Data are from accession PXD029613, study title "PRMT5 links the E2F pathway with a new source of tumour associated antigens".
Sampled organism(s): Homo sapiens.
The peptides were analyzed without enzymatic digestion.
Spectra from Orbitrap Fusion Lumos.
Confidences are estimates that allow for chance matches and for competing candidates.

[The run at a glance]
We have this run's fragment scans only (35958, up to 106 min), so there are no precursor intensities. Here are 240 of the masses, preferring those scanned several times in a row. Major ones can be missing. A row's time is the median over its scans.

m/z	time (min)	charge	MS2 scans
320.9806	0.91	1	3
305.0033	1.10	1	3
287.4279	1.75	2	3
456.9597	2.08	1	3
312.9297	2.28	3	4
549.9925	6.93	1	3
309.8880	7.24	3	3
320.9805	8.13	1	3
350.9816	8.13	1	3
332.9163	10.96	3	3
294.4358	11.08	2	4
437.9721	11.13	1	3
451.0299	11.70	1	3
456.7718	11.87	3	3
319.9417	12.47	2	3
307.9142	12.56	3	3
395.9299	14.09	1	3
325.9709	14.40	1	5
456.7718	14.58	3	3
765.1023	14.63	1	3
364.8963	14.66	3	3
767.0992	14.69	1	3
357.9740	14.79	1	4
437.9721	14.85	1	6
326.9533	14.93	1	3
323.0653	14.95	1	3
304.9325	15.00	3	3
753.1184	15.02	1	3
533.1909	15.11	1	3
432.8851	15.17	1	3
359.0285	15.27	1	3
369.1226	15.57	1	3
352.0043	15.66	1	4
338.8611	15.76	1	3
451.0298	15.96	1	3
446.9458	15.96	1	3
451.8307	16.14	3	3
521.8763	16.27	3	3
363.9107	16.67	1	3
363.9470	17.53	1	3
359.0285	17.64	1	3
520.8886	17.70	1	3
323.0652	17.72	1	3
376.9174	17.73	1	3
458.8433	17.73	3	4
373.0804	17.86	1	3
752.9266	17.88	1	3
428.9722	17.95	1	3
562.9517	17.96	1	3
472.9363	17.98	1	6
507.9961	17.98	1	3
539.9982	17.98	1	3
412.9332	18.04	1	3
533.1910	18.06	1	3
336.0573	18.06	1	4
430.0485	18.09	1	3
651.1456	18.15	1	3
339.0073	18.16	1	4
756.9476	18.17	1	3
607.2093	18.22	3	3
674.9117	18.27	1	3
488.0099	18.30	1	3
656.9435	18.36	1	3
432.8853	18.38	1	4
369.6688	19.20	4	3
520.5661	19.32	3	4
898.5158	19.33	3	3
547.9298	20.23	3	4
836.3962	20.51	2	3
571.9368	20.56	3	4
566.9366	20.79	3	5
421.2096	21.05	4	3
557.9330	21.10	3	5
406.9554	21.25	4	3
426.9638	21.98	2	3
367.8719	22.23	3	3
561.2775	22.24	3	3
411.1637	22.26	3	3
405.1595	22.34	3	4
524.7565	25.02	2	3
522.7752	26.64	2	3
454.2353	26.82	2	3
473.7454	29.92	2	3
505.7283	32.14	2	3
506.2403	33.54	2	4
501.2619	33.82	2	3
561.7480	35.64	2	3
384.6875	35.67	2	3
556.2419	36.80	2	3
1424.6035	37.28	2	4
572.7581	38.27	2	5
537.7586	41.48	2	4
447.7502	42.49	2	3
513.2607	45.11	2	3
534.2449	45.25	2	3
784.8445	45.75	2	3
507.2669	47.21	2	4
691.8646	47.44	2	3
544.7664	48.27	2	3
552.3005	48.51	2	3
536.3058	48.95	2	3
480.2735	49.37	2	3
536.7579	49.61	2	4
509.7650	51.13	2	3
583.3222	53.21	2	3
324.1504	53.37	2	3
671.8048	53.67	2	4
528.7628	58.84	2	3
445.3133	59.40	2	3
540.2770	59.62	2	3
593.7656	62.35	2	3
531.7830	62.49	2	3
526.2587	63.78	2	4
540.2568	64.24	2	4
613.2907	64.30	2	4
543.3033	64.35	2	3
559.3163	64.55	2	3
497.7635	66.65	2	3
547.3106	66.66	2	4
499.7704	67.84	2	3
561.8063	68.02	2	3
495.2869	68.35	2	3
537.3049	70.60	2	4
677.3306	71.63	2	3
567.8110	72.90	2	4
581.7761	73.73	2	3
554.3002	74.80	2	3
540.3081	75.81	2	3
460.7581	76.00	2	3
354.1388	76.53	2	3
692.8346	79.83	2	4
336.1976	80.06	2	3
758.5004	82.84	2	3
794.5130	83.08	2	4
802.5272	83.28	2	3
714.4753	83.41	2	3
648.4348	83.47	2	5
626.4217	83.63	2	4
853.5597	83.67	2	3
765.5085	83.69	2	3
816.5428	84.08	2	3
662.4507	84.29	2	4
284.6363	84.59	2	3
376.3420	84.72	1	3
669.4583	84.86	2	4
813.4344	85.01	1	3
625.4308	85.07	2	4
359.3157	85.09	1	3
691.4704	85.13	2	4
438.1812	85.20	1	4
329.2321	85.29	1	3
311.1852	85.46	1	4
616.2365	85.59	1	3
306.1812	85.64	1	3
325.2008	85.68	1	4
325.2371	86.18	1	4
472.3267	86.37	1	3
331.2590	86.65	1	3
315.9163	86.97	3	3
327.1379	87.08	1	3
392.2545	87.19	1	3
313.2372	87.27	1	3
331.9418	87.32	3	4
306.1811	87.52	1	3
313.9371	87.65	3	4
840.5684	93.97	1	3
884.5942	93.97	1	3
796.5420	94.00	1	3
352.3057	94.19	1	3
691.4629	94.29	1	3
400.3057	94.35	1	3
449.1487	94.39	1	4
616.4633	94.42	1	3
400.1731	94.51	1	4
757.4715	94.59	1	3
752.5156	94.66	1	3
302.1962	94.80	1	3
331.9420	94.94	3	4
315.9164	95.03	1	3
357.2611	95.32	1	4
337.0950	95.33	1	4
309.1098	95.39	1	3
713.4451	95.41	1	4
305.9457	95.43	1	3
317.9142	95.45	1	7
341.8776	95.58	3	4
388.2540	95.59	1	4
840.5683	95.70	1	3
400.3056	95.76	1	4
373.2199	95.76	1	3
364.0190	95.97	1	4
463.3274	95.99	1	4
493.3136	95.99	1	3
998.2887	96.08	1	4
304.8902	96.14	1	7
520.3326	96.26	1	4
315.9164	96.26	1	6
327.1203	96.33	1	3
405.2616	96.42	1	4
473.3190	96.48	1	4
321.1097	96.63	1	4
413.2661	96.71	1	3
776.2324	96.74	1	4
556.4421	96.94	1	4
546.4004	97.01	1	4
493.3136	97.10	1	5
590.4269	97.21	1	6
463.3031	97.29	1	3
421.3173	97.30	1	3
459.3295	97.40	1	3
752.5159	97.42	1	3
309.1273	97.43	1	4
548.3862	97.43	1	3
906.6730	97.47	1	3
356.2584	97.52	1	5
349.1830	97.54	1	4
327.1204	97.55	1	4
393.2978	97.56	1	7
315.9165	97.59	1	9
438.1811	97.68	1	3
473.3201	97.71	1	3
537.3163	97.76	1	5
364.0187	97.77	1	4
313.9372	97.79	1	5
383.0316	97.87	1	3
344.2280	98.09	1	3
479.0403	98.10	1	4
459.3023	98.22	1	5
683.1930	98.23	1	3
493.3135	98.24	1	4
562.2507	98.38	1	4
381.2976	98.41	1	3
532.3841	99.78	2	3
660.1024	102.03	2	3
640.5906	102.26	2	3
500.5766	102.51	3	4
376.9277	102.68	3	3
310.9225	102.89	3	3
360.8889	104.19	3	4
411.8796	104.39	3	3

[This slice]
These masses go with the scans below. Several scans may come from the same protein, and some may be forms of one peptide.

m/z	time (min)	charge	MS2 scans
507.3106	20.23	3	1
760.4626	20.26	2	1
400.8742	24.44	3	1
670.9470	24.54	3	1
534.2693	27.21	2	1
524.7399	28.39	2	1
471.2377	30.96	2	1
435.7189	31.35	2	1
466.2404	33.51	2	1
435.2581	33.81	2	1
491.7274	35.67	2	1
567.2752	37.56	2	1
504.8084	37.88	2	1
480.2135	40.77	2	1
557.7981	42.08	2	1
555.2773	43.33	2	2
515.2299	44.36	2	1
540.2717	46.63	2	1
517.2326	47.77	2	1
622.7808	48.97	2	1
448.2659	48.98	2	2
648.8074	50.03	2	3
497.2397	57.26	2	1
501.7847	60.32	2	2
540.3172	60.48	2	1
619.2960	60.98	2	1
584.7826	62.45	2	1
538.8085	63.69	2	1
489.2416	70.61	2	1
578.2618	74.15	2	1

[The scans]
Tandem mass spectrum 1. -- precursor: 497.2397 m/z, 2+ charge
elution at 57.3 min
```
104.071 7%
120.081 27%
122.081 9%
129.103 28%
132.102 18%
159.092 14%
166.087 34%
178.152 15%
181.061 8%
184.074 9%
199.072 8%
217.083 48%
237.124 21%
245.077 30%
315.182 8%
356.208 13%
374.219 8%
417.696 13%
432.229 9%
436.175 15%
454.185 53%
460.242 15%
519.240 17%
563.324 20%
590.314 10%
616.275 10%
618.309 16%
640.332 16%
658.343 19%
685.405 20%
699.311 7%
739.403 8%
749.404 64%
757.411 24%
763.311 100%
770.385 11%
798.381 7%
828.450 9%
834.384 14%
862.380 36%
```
Ion assignments: 132.102 (y1+); 159.092 (Imm-W); 217.083 (a2+); 245.077 (b2+); 315.182 (int WK); 432.229 (int KGM[Oxidation]V); 519.240 (int WKGM[Oxidation]); 563.324 (y5+); 616.275 (b5+); 685.405 (y6-CH4SO+); 699.311 (b6-CH4SO+); 749.404 (y6+); 763.311 (b6+); 798.381 (b7-CH4SO+); 834.384 (a7+); 862.380 (b7+)
Best match: DEWKGM[Oxidation]VL
Assignment confidence: 99%
Also possible: none found

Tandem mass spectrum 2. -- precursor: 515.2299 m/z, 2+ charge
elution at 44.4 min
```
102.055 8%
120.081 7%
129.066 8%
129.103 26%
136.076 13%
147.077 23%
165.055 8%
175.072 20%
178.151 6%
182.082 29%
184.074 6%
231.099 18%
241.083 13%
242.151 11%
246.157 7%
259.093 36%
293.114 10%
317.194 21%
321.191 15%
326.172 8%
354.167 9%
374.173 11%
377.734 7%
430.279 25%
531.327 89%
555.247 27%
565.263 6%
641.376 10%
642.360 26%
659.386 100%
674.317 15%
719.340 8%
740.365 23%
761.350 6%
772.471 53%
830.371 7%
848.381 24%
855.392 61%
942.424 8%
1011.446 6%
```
Ion assignments: 102.055 (Imm-E); 120.081 (Imm-F); 136.076 (Imm-Y); 147.077 (a2+); 175.072 (b2+); 182.082 (y1+); 293.114 (y2-H2O+); 374.173 (int PFE); 555.247 (y4+); 719.340 (b7+); 740.365 (y6+); 830.371 (b8-H2O+); 848.381 (b8+); 855.392 (y7+); 942.424 (y8+)
Best match: SSDGKPFEY
Assignment confidence: 99%
Also possible: none found

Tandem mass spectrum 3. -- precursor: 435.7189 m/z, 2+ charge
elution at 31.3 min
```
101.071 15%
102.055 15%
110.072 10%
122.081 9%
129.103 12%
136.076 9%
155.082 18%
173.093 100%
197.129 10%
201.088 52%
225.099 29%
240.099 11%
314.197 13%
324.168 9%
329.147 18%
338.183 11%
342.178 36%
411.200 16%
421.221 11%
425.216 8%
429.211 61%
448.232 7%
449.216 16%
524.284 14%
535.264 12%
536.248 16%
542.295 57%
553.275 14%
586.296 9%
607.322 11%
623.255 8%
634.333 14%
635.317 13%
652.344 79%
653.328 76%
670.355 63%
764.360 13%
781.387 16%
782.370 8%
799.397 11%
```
Ion assignments: 101.071 (Imm-Q); 102.055 (Imm-E); 110.072 (Imm-H); 173.093 (a2+); 201.088 (b2+); 225.099 (int SH); 324.168 (y3-H2O+); 329.147 (b3+); 338.183 (int LSH); 342.178 (y3+); 411.200 (y4-H2O+); 425.216 (int LSHS); 429.211 (y4+); 524.284 (y5-H2O+); 542.295 (y5+); 652.344 (y6-H2O+); 653.328 (y6-NH3+); 670.355 (y6+); 781.387 (y7-H2O+); 782.370 (y7-NH3+); 799.397 (y7+)
Best match: AEQLSHSV
Assignment confidence: 99%
Also possible: none found

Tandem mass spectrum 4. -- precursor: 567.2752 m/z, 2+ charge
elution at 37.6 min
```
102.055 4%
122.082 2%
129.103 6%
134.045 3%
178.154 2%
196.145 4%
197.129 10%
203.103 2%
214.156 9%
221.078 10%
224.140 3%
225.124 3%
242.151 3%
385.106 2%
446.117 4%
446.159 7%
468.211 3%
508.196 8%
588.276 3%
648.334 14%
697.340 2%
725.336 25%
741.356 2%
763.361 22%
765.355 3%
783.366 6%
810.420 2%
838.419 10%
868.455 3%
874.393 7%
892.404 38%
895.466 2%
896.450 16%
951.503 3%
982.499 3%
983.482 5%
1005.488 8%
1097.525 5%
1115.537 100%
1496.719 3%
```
Ion assignments: 102.055 (Imm-E); 134.045 (y1+); 214.156 (a2+); 221.078 (y2+); 224.140 (b2-H2O+); 225.124 (b2-NH3+); 242.151 (b2+); 468.211 (b4-H2O+); 648.334 (y6+); 763.361 (y7+); 783.366 (b7-NH3+); 874.393 (y8-H2O+); 892.404 (y8+); 895.466 (b8-H2O+); 896.450 (b8-NH3+); 982.499 (b9-H2O+); 983.482 (b9-NH3+); 1005.488 (y9+)
Best match: QLEDGRTLSD
Assignment confidence: 99%
Also possible: none found

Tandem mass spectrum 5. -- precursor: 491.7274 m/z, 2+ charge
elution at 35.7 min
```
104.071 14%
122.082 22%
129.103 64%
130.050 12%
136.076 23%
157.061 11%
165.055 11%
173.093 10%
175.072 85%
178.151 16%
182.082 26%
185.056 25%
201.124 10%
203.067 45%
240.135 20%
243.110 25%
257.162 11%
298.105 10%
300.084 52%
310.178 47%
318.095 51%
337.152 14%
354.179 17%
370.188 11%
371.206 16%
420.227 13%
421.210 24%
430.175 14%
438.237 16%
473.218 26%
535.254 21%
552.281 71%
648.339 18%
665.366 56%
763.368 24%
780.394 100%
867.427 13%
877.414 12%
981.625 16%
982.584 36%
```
Ion assignments: 136.076 (Imm-Y); 175.072 (a2+); 182.082 (y1+); 185.056 (b2-H2O+); 203.067 (b2+); 243.110 (int NQ); 257.162 (int QK); 300.084 (b3-H2O+); 310.178 (y2+); 318.095 (b3+); 371.206 (int NQK); 420.227 (y3-H2O+); 421.210 (y3-NH3+); 438.237 (y3+); 535.254 (y4-NH3+); 552.281 (y4+); 648.339 (y5-NH3+); 665.366 (y5+); 763.368 (y6-NH3+); 780.394 (y6+); 867.427 (y7+)
Best match: DSDLNQKY
Assignment confidence: 99%
Also possible: none found

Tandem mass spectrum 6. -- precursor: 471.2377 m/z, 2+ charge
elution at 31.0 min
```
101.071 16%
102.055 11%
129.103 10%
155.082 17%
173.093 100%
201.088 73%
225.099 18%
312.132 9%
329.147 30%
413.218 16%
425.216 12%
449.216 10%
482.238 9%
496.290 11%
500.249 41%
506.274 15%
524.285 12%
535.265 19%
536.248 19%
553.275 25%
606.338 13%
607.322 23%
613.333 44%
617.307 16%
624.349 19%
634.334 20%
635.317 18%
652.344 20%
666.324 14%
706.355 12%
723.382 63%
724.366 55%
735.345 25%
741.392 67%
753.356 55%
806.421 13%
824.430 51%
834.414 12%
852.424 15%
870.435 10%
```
Compared with scan 3, the neutral mass is about 71.04 Da heavier. Shared peaks include scan 3's b2+ and b3+. Moved by the same mass: that scan's y3+ to 413.218 (y4+ here), y4+ to 500.249 (y5+ here), y5+ to 613.333 (y6+ here), y6+ to 741.392 (y7+ here), y7+ to 870.435 (y8+ here).
Ion assignments: 101.071 (Imm-Q); 102.055 (Imm-E); 173.093 (a2+); 201.088 (b2+); 225.099 (int SH); 312.132 (int SHS); 329.147 (b3+); 413.218 (y4+); 425.216 (int LSHS); 482.238 (y5-H2O+); 500.249 (y5+); 613.333 (y6+); 666.324 (b6+); 723.382 (y7-H2O+); 724.366 (y7-NH3+); 735.345 (b7-H2O+); 741.392 (y7+); 753.356 (b7+); 824.430 (a8+); 834.414 (b8-H2O+); 852.424 (b8+); 870.435 (y8+)
Best match: AEQLSHSVA
Assignment confidence: 99%
Also possible: none found

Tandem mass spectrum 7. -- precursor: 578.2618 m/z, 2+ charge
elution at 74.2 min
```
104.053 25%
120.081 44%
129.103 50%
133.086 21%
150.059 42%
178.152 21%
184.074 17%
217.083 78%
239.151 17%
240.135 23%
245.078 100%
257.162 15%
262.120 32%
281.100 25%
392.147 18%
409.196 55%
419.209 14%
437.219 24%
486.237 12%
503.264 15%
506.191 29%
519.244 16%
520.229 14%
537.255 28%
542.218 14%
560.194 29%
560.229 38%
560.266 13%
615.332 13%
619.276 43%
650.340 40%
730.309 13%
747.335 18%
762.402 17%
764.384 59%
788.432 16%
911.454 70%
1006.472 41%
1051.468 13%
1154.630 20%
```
Ion assignments: 104.053 (Imm-M); 120.081 (Imm-F); 150.059 (y1+); 217.083 (a2+); 245.078 (b2+); 257.162 (int QK); 262.120 (int FN); 281.100 (y2+); 392.147 (b3+); 409.196 (y3+); 503.264 (int FNLQ); 506.191 (b4+); 519.244 (y4-H2O+); 520.229 (y4-NH3+); 537.255 (y4+); 619.276 (b5+); 650.340 (y5+); 730.309 (b6-NH3+); 747.335 (b6+); 764.384 (y6+); 911.454 (y7+); 1006.472 (b8+)
Best match: DEFNLQKMM
Assignment confidence: 99%
Also possible: none found

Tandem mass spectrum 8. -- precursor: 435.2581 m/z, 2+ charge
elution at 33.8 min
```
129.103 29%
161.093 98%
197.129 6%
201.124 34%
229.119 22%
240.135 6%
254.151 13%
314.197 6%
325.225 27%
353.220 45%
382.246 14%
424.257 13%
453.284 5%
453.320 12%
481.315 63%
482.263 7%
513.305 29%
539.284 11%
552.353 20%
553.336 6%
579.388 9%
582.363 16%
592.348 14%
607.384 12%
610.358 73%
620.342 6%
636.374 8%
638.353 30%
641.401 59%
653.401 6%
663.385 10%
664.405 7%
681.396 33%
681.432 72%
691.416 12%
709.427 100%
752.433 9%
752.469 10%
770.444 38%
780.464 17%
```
Ion assignments: 161.093 (y2+); 197.129 (int PV); 201.124 (a2+); 229.119 (b2+); 254.151 (int PVG); 325.225 (int KPV); 353.220 (int PVGV); 382.246 (int KPVG); 424.257 (int PVGVA); 513.305 (y6+); 553.336 (b5+); 582.363 (a6+); 592.348 (b6-H2O+); 610.358 (b6+); 641.401 (y7+); 681.432 (a7+); 691.416 (b7-H2O+); 709.427 (b7+); 752.433 (y8-H2O+); 752.469 (a8+); 770.444 (y8+); 780.464 (b8+)
Best match: VEKPVGVAA
Assignment confidence: 99%
Also possible: none found

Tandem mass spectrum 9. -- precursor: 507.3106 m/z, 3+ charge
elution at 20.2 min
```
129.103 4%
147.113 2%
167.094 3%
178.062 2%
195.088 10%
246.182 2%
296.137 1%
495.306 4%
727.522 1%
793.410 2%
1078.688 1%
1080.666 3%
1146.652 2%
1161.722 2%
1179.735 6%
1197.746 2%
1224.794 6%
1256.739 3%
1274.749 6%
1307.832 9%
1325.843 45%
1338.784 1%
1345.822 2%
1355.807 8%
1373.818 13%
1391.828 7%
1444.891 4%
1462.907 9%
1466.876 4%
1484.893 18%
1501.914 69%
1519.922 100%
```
Ion assignments: 129.103 (y1-H2O+); 147.113 (y1+); 167.094 (a2+); 195.088 (b2+); 246.182 (y2+); 296.137 (b3+); 727.522 (y6+); 793.410 (b7+); 1146.652 (b10+); 1224.794 (y10+); 1256.739 (b11-H2O+); 1274.749 (b11+); 1307.832 (y11-H2O+); 1325.843 (y11+); 1345.822 (a12+); 1355.807 (b12-H2O+); 1373.818 (b12+); 1444.891 (y12-H2O+); 1462.907 (y12+); 1519.922 (parent+)
Best match: GHTNNLRPKKKVK
Assignment confidence: 99%
Also possible: none found

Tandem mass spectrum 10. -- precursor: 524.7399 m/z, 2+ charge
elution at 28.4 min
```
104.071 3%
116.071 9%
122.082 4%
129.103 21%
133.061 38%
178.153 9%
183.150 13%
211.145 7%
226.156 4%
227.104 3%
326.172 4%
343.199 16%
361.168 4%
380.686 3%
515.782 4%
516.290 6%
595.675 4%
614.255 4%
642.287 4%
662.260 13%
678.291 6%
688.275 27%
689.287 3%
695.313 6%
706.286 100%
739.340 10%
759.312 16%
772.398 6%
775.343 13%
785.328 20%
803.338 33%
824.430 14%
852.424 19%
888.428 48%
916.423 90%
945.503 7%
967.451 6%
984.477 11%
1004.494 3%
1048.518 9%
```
Ion assignments: 133.061 (y1+); 183.150 (int PI-CO); 211.145 (int PI); 326.172 (y3-NH3+); 343.199 (y3+); 642.287 (b6-CH4SO+); 678.291 (a6+); 688.275 (b6-H2O+); 706.286 (b6+); 739.340 (b7-CH4SO+); 772.398 (y7+); 775.343 (a7+); 785.328 (b7-H2O+); 803.338 (b7+); 852.424 (b8-CH4SO+); 888.428 (a8+); 916.423 (b8+)
Best match: M[Oxidation]EDRGTPIN
Assignment confidence: 99%
Also possible: none found

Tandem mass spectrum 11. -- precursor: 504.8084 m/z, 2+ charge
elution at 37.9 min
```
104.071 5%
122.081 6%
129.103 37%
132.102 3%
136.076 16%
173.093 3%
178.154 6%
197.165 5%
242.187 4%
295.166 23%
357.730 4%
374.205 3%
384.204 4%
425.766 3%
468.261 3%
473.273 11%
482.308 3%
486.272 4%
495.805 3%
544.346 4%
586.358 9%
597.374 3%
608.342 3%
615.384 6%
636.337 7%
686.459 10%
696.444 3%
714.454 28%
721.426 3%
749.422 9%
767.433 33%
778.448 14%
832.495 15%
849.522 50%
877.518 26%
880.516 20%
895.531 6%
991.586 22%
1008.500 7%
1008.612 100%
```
Ion assignments: 132.102 (y1+); 136.076 (Imm-Y); 242.187 (b2+); 295.166 (y2+); 357.730 (b7++); 374.205 (int SSKA); 495.805 (parent-H2O++); 544.346 (b5+); 597.374 (b6-H2O+); 615.384 (b6+); 686.459 (a7+); 696.444 (b7-H2O+); 714.454 (b7+); 749.422 (y7-H2O+); 767.433 (y7+); 849.522 (a8+); 877.518 (b8+); 880.516 (y8+); 1008.612 (parent+)
Best match: KLSSKAVYL
Assignment confidence: 99%
Also possible: none found

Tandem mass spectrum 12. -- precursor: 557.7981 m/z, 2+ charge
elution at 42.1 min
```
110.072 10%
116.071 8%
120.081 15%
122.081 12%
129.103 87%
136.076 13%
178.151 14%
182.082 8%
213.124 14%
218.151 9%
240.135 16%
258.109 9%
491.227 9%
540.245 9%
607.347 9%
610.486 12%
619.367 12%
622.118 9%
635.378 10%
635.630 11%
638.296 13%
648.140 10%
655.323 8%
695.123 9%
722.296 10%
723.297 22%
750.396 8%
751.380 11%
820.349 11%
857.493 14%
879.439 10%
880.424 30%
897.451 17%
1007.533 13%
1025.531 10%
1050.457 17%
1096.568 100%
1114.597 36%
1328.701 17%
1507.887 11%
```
Ion assignments: 110.072 (Imm-H); 120.081 (Imm-F); 218.151 (y2+); 258.109 (b2+); 491.227 (b4-NH3+); 607.347 (y5+); 638.296 (b5-NH3+); 655.323 (b5+); 750.396 (b6-H2O+); 751.380 (b6-NH3+); 857.493 (y7+); 879.439 (b7-H2O+); 880.424 (b7-NH3+); 897.451 (b7+); 1007.533 (b8-H2O+); 1114.597 (parent+)
Best match: QELHFIEKA
Assignment confidence: 99%
Also possible: none found

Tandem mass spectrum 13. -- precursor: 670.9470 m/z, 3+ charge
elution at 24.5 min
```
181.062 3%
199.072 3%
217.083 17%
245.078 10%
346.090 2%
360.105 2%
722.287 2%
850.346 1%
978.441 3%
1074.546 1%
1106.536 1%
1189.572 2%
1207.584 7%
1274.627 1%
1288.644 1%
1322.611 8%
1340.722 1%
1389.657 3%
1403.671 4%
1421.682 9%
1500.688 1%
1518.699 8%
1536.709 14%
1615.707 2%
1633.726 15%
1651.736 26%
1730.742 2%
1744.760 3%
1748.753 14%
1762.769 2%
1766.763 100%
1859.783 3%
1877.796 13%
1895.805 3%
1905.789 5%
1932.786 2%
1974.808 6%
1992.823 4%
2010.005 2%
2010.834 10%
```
Ion assignments: 217.083 (a2+); 245.078 (b2+); 346.090 (int DDD); 360.105 (b3+); 722.287 (y6+); 850.346 (y7+); 978.441 (y8+); 1106.536 (y9+); 1189.572 (y10-H2O+); 1207.584 (y10+); 1322.611 (y11+); 1403.671 (y12-H2O+); 1421.682 (y12+); 1500.688 (b13-H2O+); 1518.699 (b13+); 1536.709 (y13+); 1615.707 (b14-H2O+); 1633.726 (b14+); 1651.736 (y14+); 1744.760 (b15-H2O+); 1748.753 (y15-H2O+); 1762.769 (b15+); 1766.763 (y15+); 1859.783 (b16-H2O+); 1877.796 (b16+); 1895.805 (y16+); 2010.834 (parent+)
Best match: DEDDDVDTKKQKTDEDD
Assignment confidence: 99%
Also possible: none found

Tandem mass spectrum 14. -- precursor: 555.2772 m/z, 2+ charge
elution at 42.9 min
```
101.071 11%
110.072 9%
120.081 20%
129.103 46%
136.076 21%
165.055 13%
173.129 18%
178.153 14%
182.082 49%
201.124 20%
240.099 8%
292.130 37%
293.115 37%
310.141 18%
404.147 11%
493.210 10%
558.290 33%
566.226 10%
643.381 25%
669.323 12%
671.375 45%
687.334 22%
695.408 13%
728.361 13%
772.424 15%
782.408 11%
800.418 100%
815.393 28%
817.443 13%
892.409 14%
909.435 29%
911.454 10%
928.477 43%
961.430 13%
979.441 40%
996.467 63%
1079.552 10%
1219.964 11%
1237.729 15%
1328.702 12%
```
Ion assignments: 101.071 (Imm-Q); 136.076 (Imm-Y); 173.129 (a2+); 182.082 (y1+); 201.124 (b2+); 292.130 (y2-H2O+); 293.115 (y2-NH3+); 310.141 (y2+); 558.290 (b5+); 643.381 (a6+); 671.375 (b6+); 772.424 (a7+); 782.408 (b7-H2O+); 800.418 (b7+); 892.409 (y7-NH3+); 909.435 (y7+); 911.454 (b8-NH3+); 928.477 (b8+); 979.441 (y8-NH3+); 996.467 (y8+)
Best match: LSDKNIEQY
Assignment confidence: 99%
Also possible: none found

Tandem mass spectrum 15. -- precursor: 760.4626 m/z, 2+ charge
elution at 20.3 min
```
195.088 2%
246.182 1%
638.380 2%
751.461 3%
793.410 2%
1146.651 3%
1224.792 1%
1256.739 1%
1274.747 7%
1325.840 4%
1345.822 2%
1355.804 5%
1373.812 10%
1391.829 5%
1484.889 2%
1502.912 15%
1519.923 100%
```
Same neutral mass as scan 9, in a different charge state and at about the same time. Shared peaks include that scan's b2+, b7+, b10+, b11+, b12+, y2+, y10+ and y11+.
Ion assignments: 195.088 (b2+); 246.182 (y2+); 751.461 (parent-H2O++); 793.410 (b7+); 1146.651 (b10+); 1224.792 (y10+); 1256.739 (b11-H2O+); 1274.747 (b11+); 1325.840 (y11+); 1345.822 (a12+); 1355.804 (b12-H2O+); 1373.812 (b12+); 1519.923 (parent+)
Best match: GHTNNLRPKKKVK
Assignment confidence: 99%
Also possible: none found

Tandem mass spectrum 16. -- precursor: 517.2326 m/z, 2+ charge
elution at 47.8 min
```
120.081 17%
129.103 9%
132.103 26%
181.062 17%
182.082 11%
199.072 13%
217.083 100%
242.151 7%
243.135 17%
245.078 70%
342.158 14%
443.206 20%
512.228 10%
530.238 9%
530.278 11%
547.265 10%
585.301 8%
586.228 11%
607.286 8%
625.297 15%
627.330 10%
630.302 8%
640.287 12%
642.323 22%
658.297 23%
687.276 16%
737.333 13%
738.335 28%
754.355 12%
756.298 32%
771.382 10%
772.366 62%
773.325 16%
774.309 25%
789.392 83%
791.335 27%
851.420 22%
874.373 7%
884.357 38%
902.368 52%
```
Ion assignments: 120.081 (Imm-F); 132.103 (y1+); 217.083 (a2+); 242.151 (y2-H2O+); 243.135 (y2-NH3+); 245.078 (b2+); 342.158 (int FGH); 443.206 (int FGHT); 585.301 (y5+); 586.228 (b5+); 625.297 (y6-NH3+); 642.323 (y6+); 687.276 (b6+); 756.298 (b7-H2O+); 771.382 (y7-H2O+); 772.366 (y7-NH3+); 774.309 (b7+); 789.392 (y7+); 874.373 (a8+); 884.357 (b8-H2O+); 902.368 (b8+)
Best match: DEFGHTSQL
Assignment confidence: 99%
Also possible: none found

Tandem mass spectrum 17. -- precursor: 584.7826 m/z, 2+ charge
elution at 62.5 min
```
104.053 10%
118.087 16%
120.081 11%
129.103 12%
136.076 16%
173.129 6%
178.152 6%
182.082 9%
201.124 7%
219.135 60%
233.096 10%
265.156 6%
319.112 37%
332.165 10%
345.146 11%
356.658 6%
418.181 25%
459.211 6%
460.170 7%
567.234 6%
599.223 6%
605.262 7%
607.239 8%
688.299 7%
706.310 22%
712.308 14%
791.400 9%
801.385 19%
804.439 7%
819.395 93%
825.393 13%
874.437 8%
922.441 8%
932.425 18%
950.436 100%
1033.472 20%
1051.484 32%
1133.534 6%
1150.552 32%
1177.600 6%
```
Ion assignments: 104.053 (Imm-M); 118.087 (y1+); 201.124 (y2-H2O+); 219.135 (y2+); 233.096 (int TM); 332.165 (y3-H2O+); 345.146 (b6-NH3++); 459.211 (int EDTL); 605.262 (b5+); 688.299 (b6-H2O+); 706.310 (b6+); 791.400 (a7+); 801.385 (b7-H2O+); 819.395 (b7+); 922.441 (a8+); 932.425 (b8-H2O+); 950.436 (b8+); 1033.472 (b9-H2O+); 1051.484 (b9+)
Best match: KTMEDTLMTV
Assignment confidence: 99%
Also possible: none found

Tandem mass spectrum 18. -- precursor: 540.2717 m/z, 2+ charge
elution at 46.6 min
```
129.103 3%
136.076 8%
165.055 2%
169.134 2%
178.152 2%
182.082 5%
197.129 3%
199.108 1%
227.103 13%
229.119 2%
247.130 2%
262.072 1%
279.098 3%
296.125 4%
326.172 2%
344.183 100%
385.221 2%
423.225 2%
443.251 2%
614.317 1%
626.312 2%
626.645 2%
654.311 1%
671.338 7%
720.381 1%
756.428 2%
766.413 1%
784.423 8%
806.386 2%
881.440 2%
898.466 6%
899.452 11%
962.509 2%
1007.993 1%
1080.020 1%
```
Ion assignments: 136.076 (Imm-Y); 182.082 (y1+); 279.098 (y2-NH3+); 296.125 (y2+); 614.317 (b5+); 654.311 (b6-NH3+); 671.338 (b6+); 756.428 (a7+); 766.413 (b7-H2O+); 784.423 (b7+); 881.440 (b8-NH3+); 898.466 (b8+)
Best match: KLDEQGLNY
Assignment confidence: 99%
Also possible: none found

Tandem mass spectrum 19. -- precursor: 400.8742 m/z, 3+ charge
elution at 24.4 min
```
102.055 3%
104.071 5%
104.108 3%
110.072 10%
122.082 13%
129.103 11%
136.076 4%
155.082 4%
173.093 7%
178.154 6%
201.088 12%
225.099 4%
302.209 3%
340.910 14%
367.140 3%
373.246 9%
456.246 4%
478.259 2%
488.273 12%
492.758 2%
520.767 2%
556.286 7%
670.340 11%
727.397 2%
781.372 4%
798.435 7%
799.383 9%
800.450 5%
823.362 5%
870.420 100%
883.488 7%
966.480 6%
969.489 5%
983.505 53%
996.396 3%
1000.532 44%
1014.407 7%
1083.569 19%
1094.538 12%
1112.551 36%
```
Ion assignments: 102.055 (Imm-E); 173.093 (a2+); 201.088 (b2+); 556.286 (b9++); 870.420 (b7+); 966.480 (b8-NH3+); 983.505 (b8+); 1000.532 (y8+); 1094.538 (b9-NH3+); 1112.551 (y9-NH3+)
Best match: AEQRNRDLQA
Assignment confidence: 90%
Also possible: none found

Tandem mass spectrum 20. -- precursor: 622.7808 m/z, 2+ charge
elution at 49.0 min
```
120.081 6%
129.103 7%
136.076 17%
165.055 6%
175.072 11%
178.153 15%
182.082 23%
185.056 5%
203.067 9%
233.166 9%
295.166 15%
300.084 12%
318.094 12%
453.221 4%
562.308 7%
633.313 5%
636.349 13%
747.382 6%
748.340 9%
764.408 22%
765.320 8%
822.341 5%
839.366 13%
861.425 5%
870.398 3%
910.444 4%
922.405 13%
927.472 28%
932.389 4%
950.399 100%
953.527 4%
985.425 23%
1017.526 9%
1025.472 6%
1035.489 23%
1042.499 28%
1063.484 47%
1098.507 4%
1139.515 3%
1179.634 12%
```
Ion assignments: 136.076 (Imm-Y); 175.072 (a2+); 182.082 (y1+); 185.056 (b2-H2O+); 203.067 (b2+); 295.166 (y2+); 300.084 (b3-H2O+); 318.094 (b3+); 636.349 (y5+); 747.382 (y6-NH3+); 764.408 (y6+); 765.320 (b6+); 822.341 (b7+); 910.444 (y7-NH3+); 922.405 (a8+); 927.472 (y7+); 932.389 (b8-H2O+); 950.399 (b8+); 1025.472 (y8-NH3+); 1035.489 (a9+); 1042.499 (y8+); 1063.484 (b9+)
Best match: DSDYQRGQLY
Assignment confidence: 99%
Also possible: none found

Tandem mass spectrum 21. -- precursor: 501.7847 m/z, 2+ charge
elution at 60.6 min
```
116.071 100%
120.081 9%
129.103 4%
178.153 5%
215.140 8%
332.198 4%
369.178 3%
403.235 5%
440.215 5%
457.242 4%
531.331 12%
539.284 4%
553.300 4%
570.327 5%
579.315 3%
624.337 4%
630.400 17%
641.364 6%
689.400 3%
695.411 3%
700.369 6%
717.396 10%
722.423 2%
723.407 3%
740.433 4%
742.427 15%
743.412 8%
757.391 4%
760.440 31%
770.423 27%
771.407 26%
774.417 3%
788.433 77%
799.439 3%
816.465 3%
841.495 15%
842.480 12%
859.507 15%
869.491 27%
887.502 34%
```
Ion assignments: 116.071 (y1+); 120.081 (Imm-F); 215.140 (y2+); 332.198 (int ALF); 369.178 (b3-NH3+); 403.235 (int ALFA); 440.215 (b4-NH3+); 457.242 (b4+); 553.300 (b5-NH3+); 570.327 (b5+); 689.400 (a6+); 700.369 (b6-NH3+); 717.396 (b6+); 760.440 (a7+); 770.423 (b7-H2O+); 771.407 (b7-NH3+); 788.433 (b7+); 859.507 (a8+); 869.491 (b8-H2O+); 887.502 (b8+)
Best match: QEKALFAVP
Assignment confidence: 99%
Also possible: none found

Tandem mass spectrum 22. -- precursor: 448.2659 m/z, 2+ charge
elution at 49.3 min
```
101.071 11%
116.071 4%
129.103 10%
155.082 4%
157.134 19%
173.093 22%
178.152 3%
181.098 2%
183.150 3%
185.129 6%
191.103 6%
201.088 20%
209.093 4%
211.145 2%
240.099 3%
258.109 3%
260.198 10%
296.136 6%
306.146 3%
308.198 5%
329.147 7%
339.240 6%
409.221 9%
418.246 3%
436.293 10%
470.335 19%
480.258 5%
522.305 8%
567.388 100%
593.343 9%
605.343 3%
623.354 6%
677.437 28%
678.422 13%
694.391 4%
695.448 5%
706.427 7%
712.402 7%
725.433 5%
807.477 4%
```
Ion assignments: 101.071 (Imm-Q); 173.093 (a2+); 183.150 (int PL-CO); 201.088 (b2+); 211.145 (int PL); 240.099 (int EQ-H2O); 258.109 (int EQ); 260.198 (y2+); 308.198 (int PPL); 329.147 (b3+); 339.240 (int PLK); 436.293 (int PPLK); 470.335 (y4+); 567.388 (y5+); 678.422 (y6-NH3+); 695.448 (y6+)
Best match: AEQPPLKL
Assignment confidence: 99%
Also possible: none found

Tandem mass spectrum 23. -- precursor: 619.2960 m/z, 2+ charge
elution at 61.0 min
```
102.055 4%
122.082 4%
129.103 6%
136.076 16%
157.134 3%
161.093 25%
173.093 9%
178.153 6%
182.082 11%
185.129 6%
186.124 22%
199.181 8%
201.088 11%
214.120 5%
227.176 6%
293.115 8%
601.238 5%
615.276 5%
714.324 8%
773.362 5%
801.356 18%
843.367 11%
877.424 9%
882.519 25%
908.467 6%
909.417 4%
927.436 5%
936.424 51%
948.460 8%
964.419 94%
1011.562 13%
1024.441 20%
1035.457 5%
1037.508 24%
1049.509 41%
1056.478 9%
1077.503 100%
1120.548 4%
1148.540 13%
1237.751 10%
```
Ion assignments: 102.055 (Imm-E); 136.076 (Imm-Y); 157.134 (int LA-CO); 161.093 (y2+); 173.093 (a2+); 185.129 (int LA); 201.088 (b2+); 615.276 (b5+); 773.362 (a6+); 801.356 (b6+); 908.467 (y7+); 936.424 (a7+); 964.419 (b7+); 1037.508 (y8+); 1049.509 (a8+); 1077.503 (b8+); 1120.548 (a9+); 1148.540 (b9+)
Best match: AEEERWYLAA
Assignment confidence: 99%
Also possible: none found

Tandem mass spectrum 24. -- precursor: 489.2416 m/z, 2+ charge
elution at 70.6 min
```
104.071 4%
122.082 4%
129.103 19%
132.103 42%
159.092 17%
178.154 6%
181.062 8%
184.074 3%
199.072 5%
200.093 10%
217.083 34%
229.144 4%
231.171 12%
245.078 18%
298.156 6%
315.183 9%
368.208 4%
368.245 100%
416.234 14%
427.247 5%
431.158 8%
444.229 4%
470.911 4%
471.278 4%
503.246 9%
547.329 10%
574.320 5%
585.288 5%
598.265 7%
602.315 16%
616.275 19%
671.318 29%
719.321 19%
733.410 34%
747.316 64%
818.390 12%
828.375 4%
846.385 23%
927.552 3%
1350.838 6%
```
Relative to scan 1, this peptide measures about 16.00 Da lighter. Shared peaks include that scan's b2+, b5+ and y1+. Moved by the same mass: that scan's b6+ to 747.316, b7+ to 846.385, y5+ to 547.329, y6+ to 733.410.
Ion assignments: 132.103 (y1+); 159.092 (Imm-W); 217.083 (a2+); 231.171 (y2+); 245.078 (b2+); 315.183 (int WK); 416.234 (int KGMV); 431.158 (b3+); 444.229 (int EWK); 503.246 (int WKGM); 547.329 (y5+); 598.265 (b5-H2O+); 616.275 (b5+); 719.321 (a6+); 733.410 (y6+); 747.316 (b6+); 818.390 (a7+); 828.375 (b7-H2O+); 846.385 (b7+)
Best match: DEWKGMVL
Assignment confidence: 99%
Also possible: none found

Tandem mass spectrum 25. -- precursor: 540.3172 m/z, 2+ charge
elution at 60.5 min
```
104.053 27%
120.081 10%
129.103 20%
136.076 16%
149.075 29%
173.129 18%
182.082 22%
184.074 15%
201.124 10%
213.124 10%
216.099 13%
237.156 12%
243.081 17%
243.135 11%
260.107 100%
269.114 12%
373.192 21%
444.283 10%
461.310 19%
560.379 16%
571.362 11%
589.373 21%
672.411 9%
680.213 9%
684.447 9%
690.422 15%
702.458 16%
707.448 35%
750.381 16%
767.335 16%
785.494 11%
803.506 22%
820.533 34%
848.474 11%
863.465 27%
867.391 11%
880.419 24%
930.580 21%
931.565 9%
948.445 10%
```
Ion assignments: 104.053 (Imm-M); 120.081 (Imm-F); 243.081 (b2-NH3+); 260.107 (b2+); 373.192 (b3+); 444.283 (y4-NH3+); 461.310 (y4+); 560.379 (y5+); 690.422 (y6-NH3+); 707.448 (y6+); 803.506 (y7-NH3+); 820.533 (y7+); 848.474 (b7+); 930.580 (y8-H2O+); 931.565 (y8-NH3+)
Best match: MQIFVKTLT-[Amidated]
Assignment confidence: 99%
Also possible: none found

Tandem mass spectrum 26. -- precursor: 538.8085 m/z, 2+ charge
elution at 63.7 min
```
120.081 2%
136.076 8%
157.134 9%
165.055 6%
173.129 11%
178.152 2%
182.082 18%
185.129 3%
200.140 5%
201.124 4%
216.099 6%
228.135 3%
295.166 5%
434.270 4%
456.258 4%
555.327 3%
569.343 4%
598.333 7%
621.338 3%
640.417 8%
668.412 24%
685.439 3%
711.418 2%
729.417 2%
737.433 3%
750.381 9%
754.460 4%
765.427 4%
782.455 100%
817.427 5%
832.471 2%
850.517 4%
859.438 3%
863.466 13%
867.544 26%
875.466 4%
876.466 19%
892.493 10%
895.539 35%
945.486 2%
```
Ion assignments: 136.076 (Imm-Y); 157.134 (a2+); 182.082 (y1+); 185.129 (b2+); 200.140 (int NI-CO); 228.135 (int NI); 295.166 (y2+); 456.258 (b4+); 569.343 (b5+); 640.417 (a6+); 668.412 (b6+); 754.460 (a7+); 765.427 (b7-NH3+); 782.455 (b7+); 867.544 (a8+); 875.466 (y7-NH3+); 892.493 (y7+); 895.539 (b8+)
Best match: AIDRLVNIY
Assignment confidence: 99%
Also possible: none found

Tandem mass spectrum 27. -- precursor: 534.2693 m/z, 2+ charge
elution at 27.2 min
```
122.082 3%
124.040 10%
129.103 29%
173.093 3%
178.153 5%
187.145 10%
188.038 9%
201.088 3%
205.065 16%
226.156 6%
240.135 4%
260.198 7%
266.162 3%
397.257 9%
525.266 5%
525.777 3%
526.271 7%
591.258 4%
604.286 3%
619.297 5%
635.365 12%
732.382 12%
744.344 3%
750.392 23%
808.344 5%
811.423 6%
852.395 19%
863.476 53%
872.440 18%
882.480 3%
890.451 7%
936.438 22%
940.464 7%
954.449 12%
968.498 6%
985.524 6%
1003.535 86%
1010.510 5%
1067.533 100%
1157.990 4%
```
Ion assignments: 205.065 (b2+); 260.198 (y2+); 397.257 (y3+); 525.266 (parent-H2O++); 635.365 (y5+); 732.382 (y6-H2O+); 744.344 (b7-CH4SO+); 750.392 (y6+); 808.344 (b7+); 863.476 (y7+); 872.440 (b8-CH4SO+); 936.438 (b8+); 1010.510 (y8+); 1067.533 (parent+)
Best match: GM[Oxidation]LDTHHKL
Assignment confidence: 99%
Also possible: none found

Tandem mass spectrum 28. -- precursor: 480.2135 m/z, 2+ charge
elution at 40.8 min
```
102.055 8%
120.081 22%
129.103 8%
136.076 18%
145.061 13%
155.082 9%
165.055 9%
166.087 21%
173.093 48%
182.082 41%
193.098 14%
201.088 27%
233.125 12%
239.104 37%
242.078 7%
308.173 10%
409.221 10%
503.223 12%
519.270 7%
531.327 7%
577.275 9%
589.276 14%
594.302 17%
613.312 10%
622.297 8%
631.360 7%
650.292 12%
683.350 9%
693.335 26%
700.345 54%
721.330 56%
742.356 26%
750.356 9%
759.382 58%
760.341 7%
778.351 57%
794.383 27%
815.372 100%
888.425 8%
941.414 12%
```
Ion assignments: 120.081 (Imm-F); 136.076 (Imm-Y); 145.061 (b2+); 182.082 (y1+); 239.104 (y2+); 242.078 (b3-H2O+); 503.223 (b5+); 613.312 (y5+); 622.297 (a6+); 650.292 (b6+); 693.335 (a7+); 700.345 (y6+); 721.330 (b7+); 750.356 (a8+); 760.341 (b8-H2O+); 778.351 (b8+); 815.372 (y7+)
Best match: GSDSRFAGY
Assignment confidence: 99%
Also possible: none found

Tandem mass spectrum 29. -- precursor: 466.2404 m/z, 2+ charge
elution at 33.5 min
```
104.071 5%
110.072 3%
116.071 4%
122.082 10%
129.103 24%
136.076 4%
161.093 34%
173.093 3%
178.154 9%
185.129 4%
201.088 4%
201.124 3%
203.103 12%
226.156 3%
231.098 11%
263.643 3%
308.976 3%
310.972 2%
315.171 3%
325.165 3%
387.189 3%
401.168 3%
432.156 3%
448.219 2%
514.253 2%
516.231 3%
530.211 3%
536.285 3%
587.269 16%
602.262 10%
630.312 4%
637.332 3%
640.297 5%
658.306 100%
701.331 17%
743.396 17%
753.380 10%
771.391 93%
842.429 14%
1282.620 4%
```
Ion assignments: 161.093 (y2+); 173.093 (int EA-CO); 185.129 (int AL); 201.088 (int EA); 387.189 (b3+); 401.168 (int EEAA); 516.231 (b4+); 587.269 (b5+); 630.312 (a6+); 640.297 (b6-H2O+); 658.306 (b6+); 743.396 (a7+); 753.380 (b7-H2O+); 771.391 (b7+); 842.429 (b8+)
Best match: KEEEAALAA
Assignment confidence: 99%
Also possible: none found

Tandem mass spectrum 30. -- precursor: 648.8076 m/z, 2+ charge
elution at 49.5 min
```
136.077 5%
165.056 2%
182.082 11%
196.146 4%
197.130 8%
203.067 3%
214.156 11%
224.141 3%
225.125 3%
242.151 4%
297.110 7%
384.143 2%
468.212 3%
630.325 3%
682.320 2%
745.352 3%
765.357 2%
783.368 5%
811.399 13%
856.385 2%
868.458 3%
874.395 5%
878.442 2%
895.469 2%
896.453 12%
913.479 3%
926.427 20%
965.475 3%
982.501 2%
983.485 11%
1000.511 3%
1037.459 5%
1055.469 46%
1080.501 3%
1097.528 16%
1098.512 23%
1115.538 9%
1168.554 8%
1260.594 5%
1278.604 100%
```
Against scan 4, the neutral mass is about 163.06 Da heavier. Shared peaks include that scan's b2+. Shifted by that mass: that scan's y1+ to 297.110 (y2+ here), y2+ to 384.143 (y3+ here), y6+ to 811.399 (y7+ here), y7+ to 926.427 (y8+ here), y8+ to 1055.469 (y9+ here).
Ion assignments: 136.077 (Imm-Y); 182.082 (y1+); 203.067 (int SD); 214.156 (a2+); 224.141 (b2-H2O+); 225.125 (b2-NH3+); 242.151 (b2+); 297.110 (y2+); 384.143 (y3+); 468.212 (b4-H2O+); 682.320 (b6-NH3+); 783.368 (b7-NH3+); 811.399 (y7+); 895.469 (b8-H2O+); 896.453 (b8-NH3+); 913.479 (b8+); 926.427 (y8+); 982.501 (b9-H2O+); 983.485 (b9-NH3+); 1000.511 (b9+); 1037.459 (y9-H2O+); 1055.469 (y9+); 1097.528 (b10-H2O+); 1098.512 (b10-NH3+); 1115.538 (b10+); 1168.554 (y10+)
Best match: QLEDGRTLSDY
Assignment confidence: 99%
Also possible: none found

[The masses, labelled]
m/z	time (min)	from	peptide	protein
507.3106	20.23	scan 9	GHTNNLRPKKKVK	UBA52
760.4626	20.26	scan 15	GHTNNLRPKKKVK	UBA52
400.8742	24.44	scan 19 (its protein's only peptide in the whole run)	AEQRNRDLQA	NDEL1 (rests on one peptide)
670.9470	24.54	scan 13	DEDDDVDTKKQKTDEDD	PTMA
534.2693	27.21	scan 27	GM[Oxidation]LDTHHKL	EIF5
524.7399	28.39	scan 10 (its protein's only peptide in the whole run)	M[Oxidation]EDRGTPIN	ARID4A (or a close relative) (rests on one peptide)
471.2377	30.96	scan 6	AEQLSHSVA	GSE1
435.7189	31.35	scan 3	AEQLSHSV	GSE1
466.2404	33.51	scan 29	KEEEAALAA	PPL
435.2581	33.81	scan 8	VEKPVGVAA	GSE1
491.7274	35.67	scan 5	DSDLNQKY	PPL
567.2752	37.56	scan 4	QLEDGRTLSD	UBA52 (or a close relative)
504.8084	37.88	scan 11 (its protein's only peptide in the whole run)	KLSSKAVYL	ARHGEF19 (rests on one peptide)
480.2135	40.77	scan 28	GSDSRFAGY	SF3B1
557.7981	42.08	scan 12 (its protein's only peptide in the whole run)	QELHFIEKA	ATP13A1 (rests on one peptide)
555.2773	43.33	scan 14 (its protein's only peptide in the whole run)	LSDKNIEQY	FYTTD1 (rests on one peptide)
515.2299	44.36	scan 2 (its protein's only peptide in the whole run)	SSDGKPFEY	HERC5 (rests on one peptide)
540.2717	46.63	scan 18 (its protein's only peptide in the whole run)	KLDEQGLNY	SIPA1L1 (rests on one peptide)
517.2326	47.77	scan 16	DEFGHTSQL	SMCHD1
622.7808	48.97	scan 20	DSDYQRGQLY	ENDOD1
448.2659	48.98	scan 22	AEQPPLKL	GSE1
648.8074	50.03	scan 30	QLEDGRTLSDY	UBA52 (or a close relative)
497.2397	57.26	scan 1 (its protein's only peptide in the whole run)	DEWKGM[Oxidation]VL	SPIN4 (rests on one peptide)
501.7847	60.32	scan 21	QEKALFAVP	NUDT21
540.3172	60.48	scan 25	MQIFVKTLT-[Amidated]	UBA52 (or a close relative)
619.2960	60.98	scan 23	AEEERWYLAA	STARD3
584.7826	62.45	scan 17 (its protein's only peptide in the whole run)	KTMEDTLMTV	ARFIP2 (rests on one peptide)
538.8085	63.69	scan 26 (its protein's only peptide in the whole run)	AIDRLVNIY	XRN2 (rests on one peptide)
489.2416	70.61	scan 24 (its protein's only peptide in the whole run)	DEWKGMVL	SPIN4 (rests on one peptide)
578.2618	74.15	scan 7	DEFNLQKMM	EMC1

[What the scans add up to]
- Scans 3, 6, 8 and 22: 4 peptides of Genetic suppressor element 1 (GSE1, Q14687). These scans cover residues 779-786, 930-938 and 1165-1173 of its 1217 residues.
- Scans 4, 9, 15, 25 and 30: 4 peptides of Ubiquitin-ribosomal protein eL40 fusion protein (UBA52, P62987). These scans cover residues 1-9, 49-59 and 116-128 of its 128 residues. 3 of the peptides could also come from a close relative.
- Scans 5 and 29: 2 peptides of Periplakin (PPL, O60437). These scans cover residues 340-347 and 836-844 of its 1756 residues.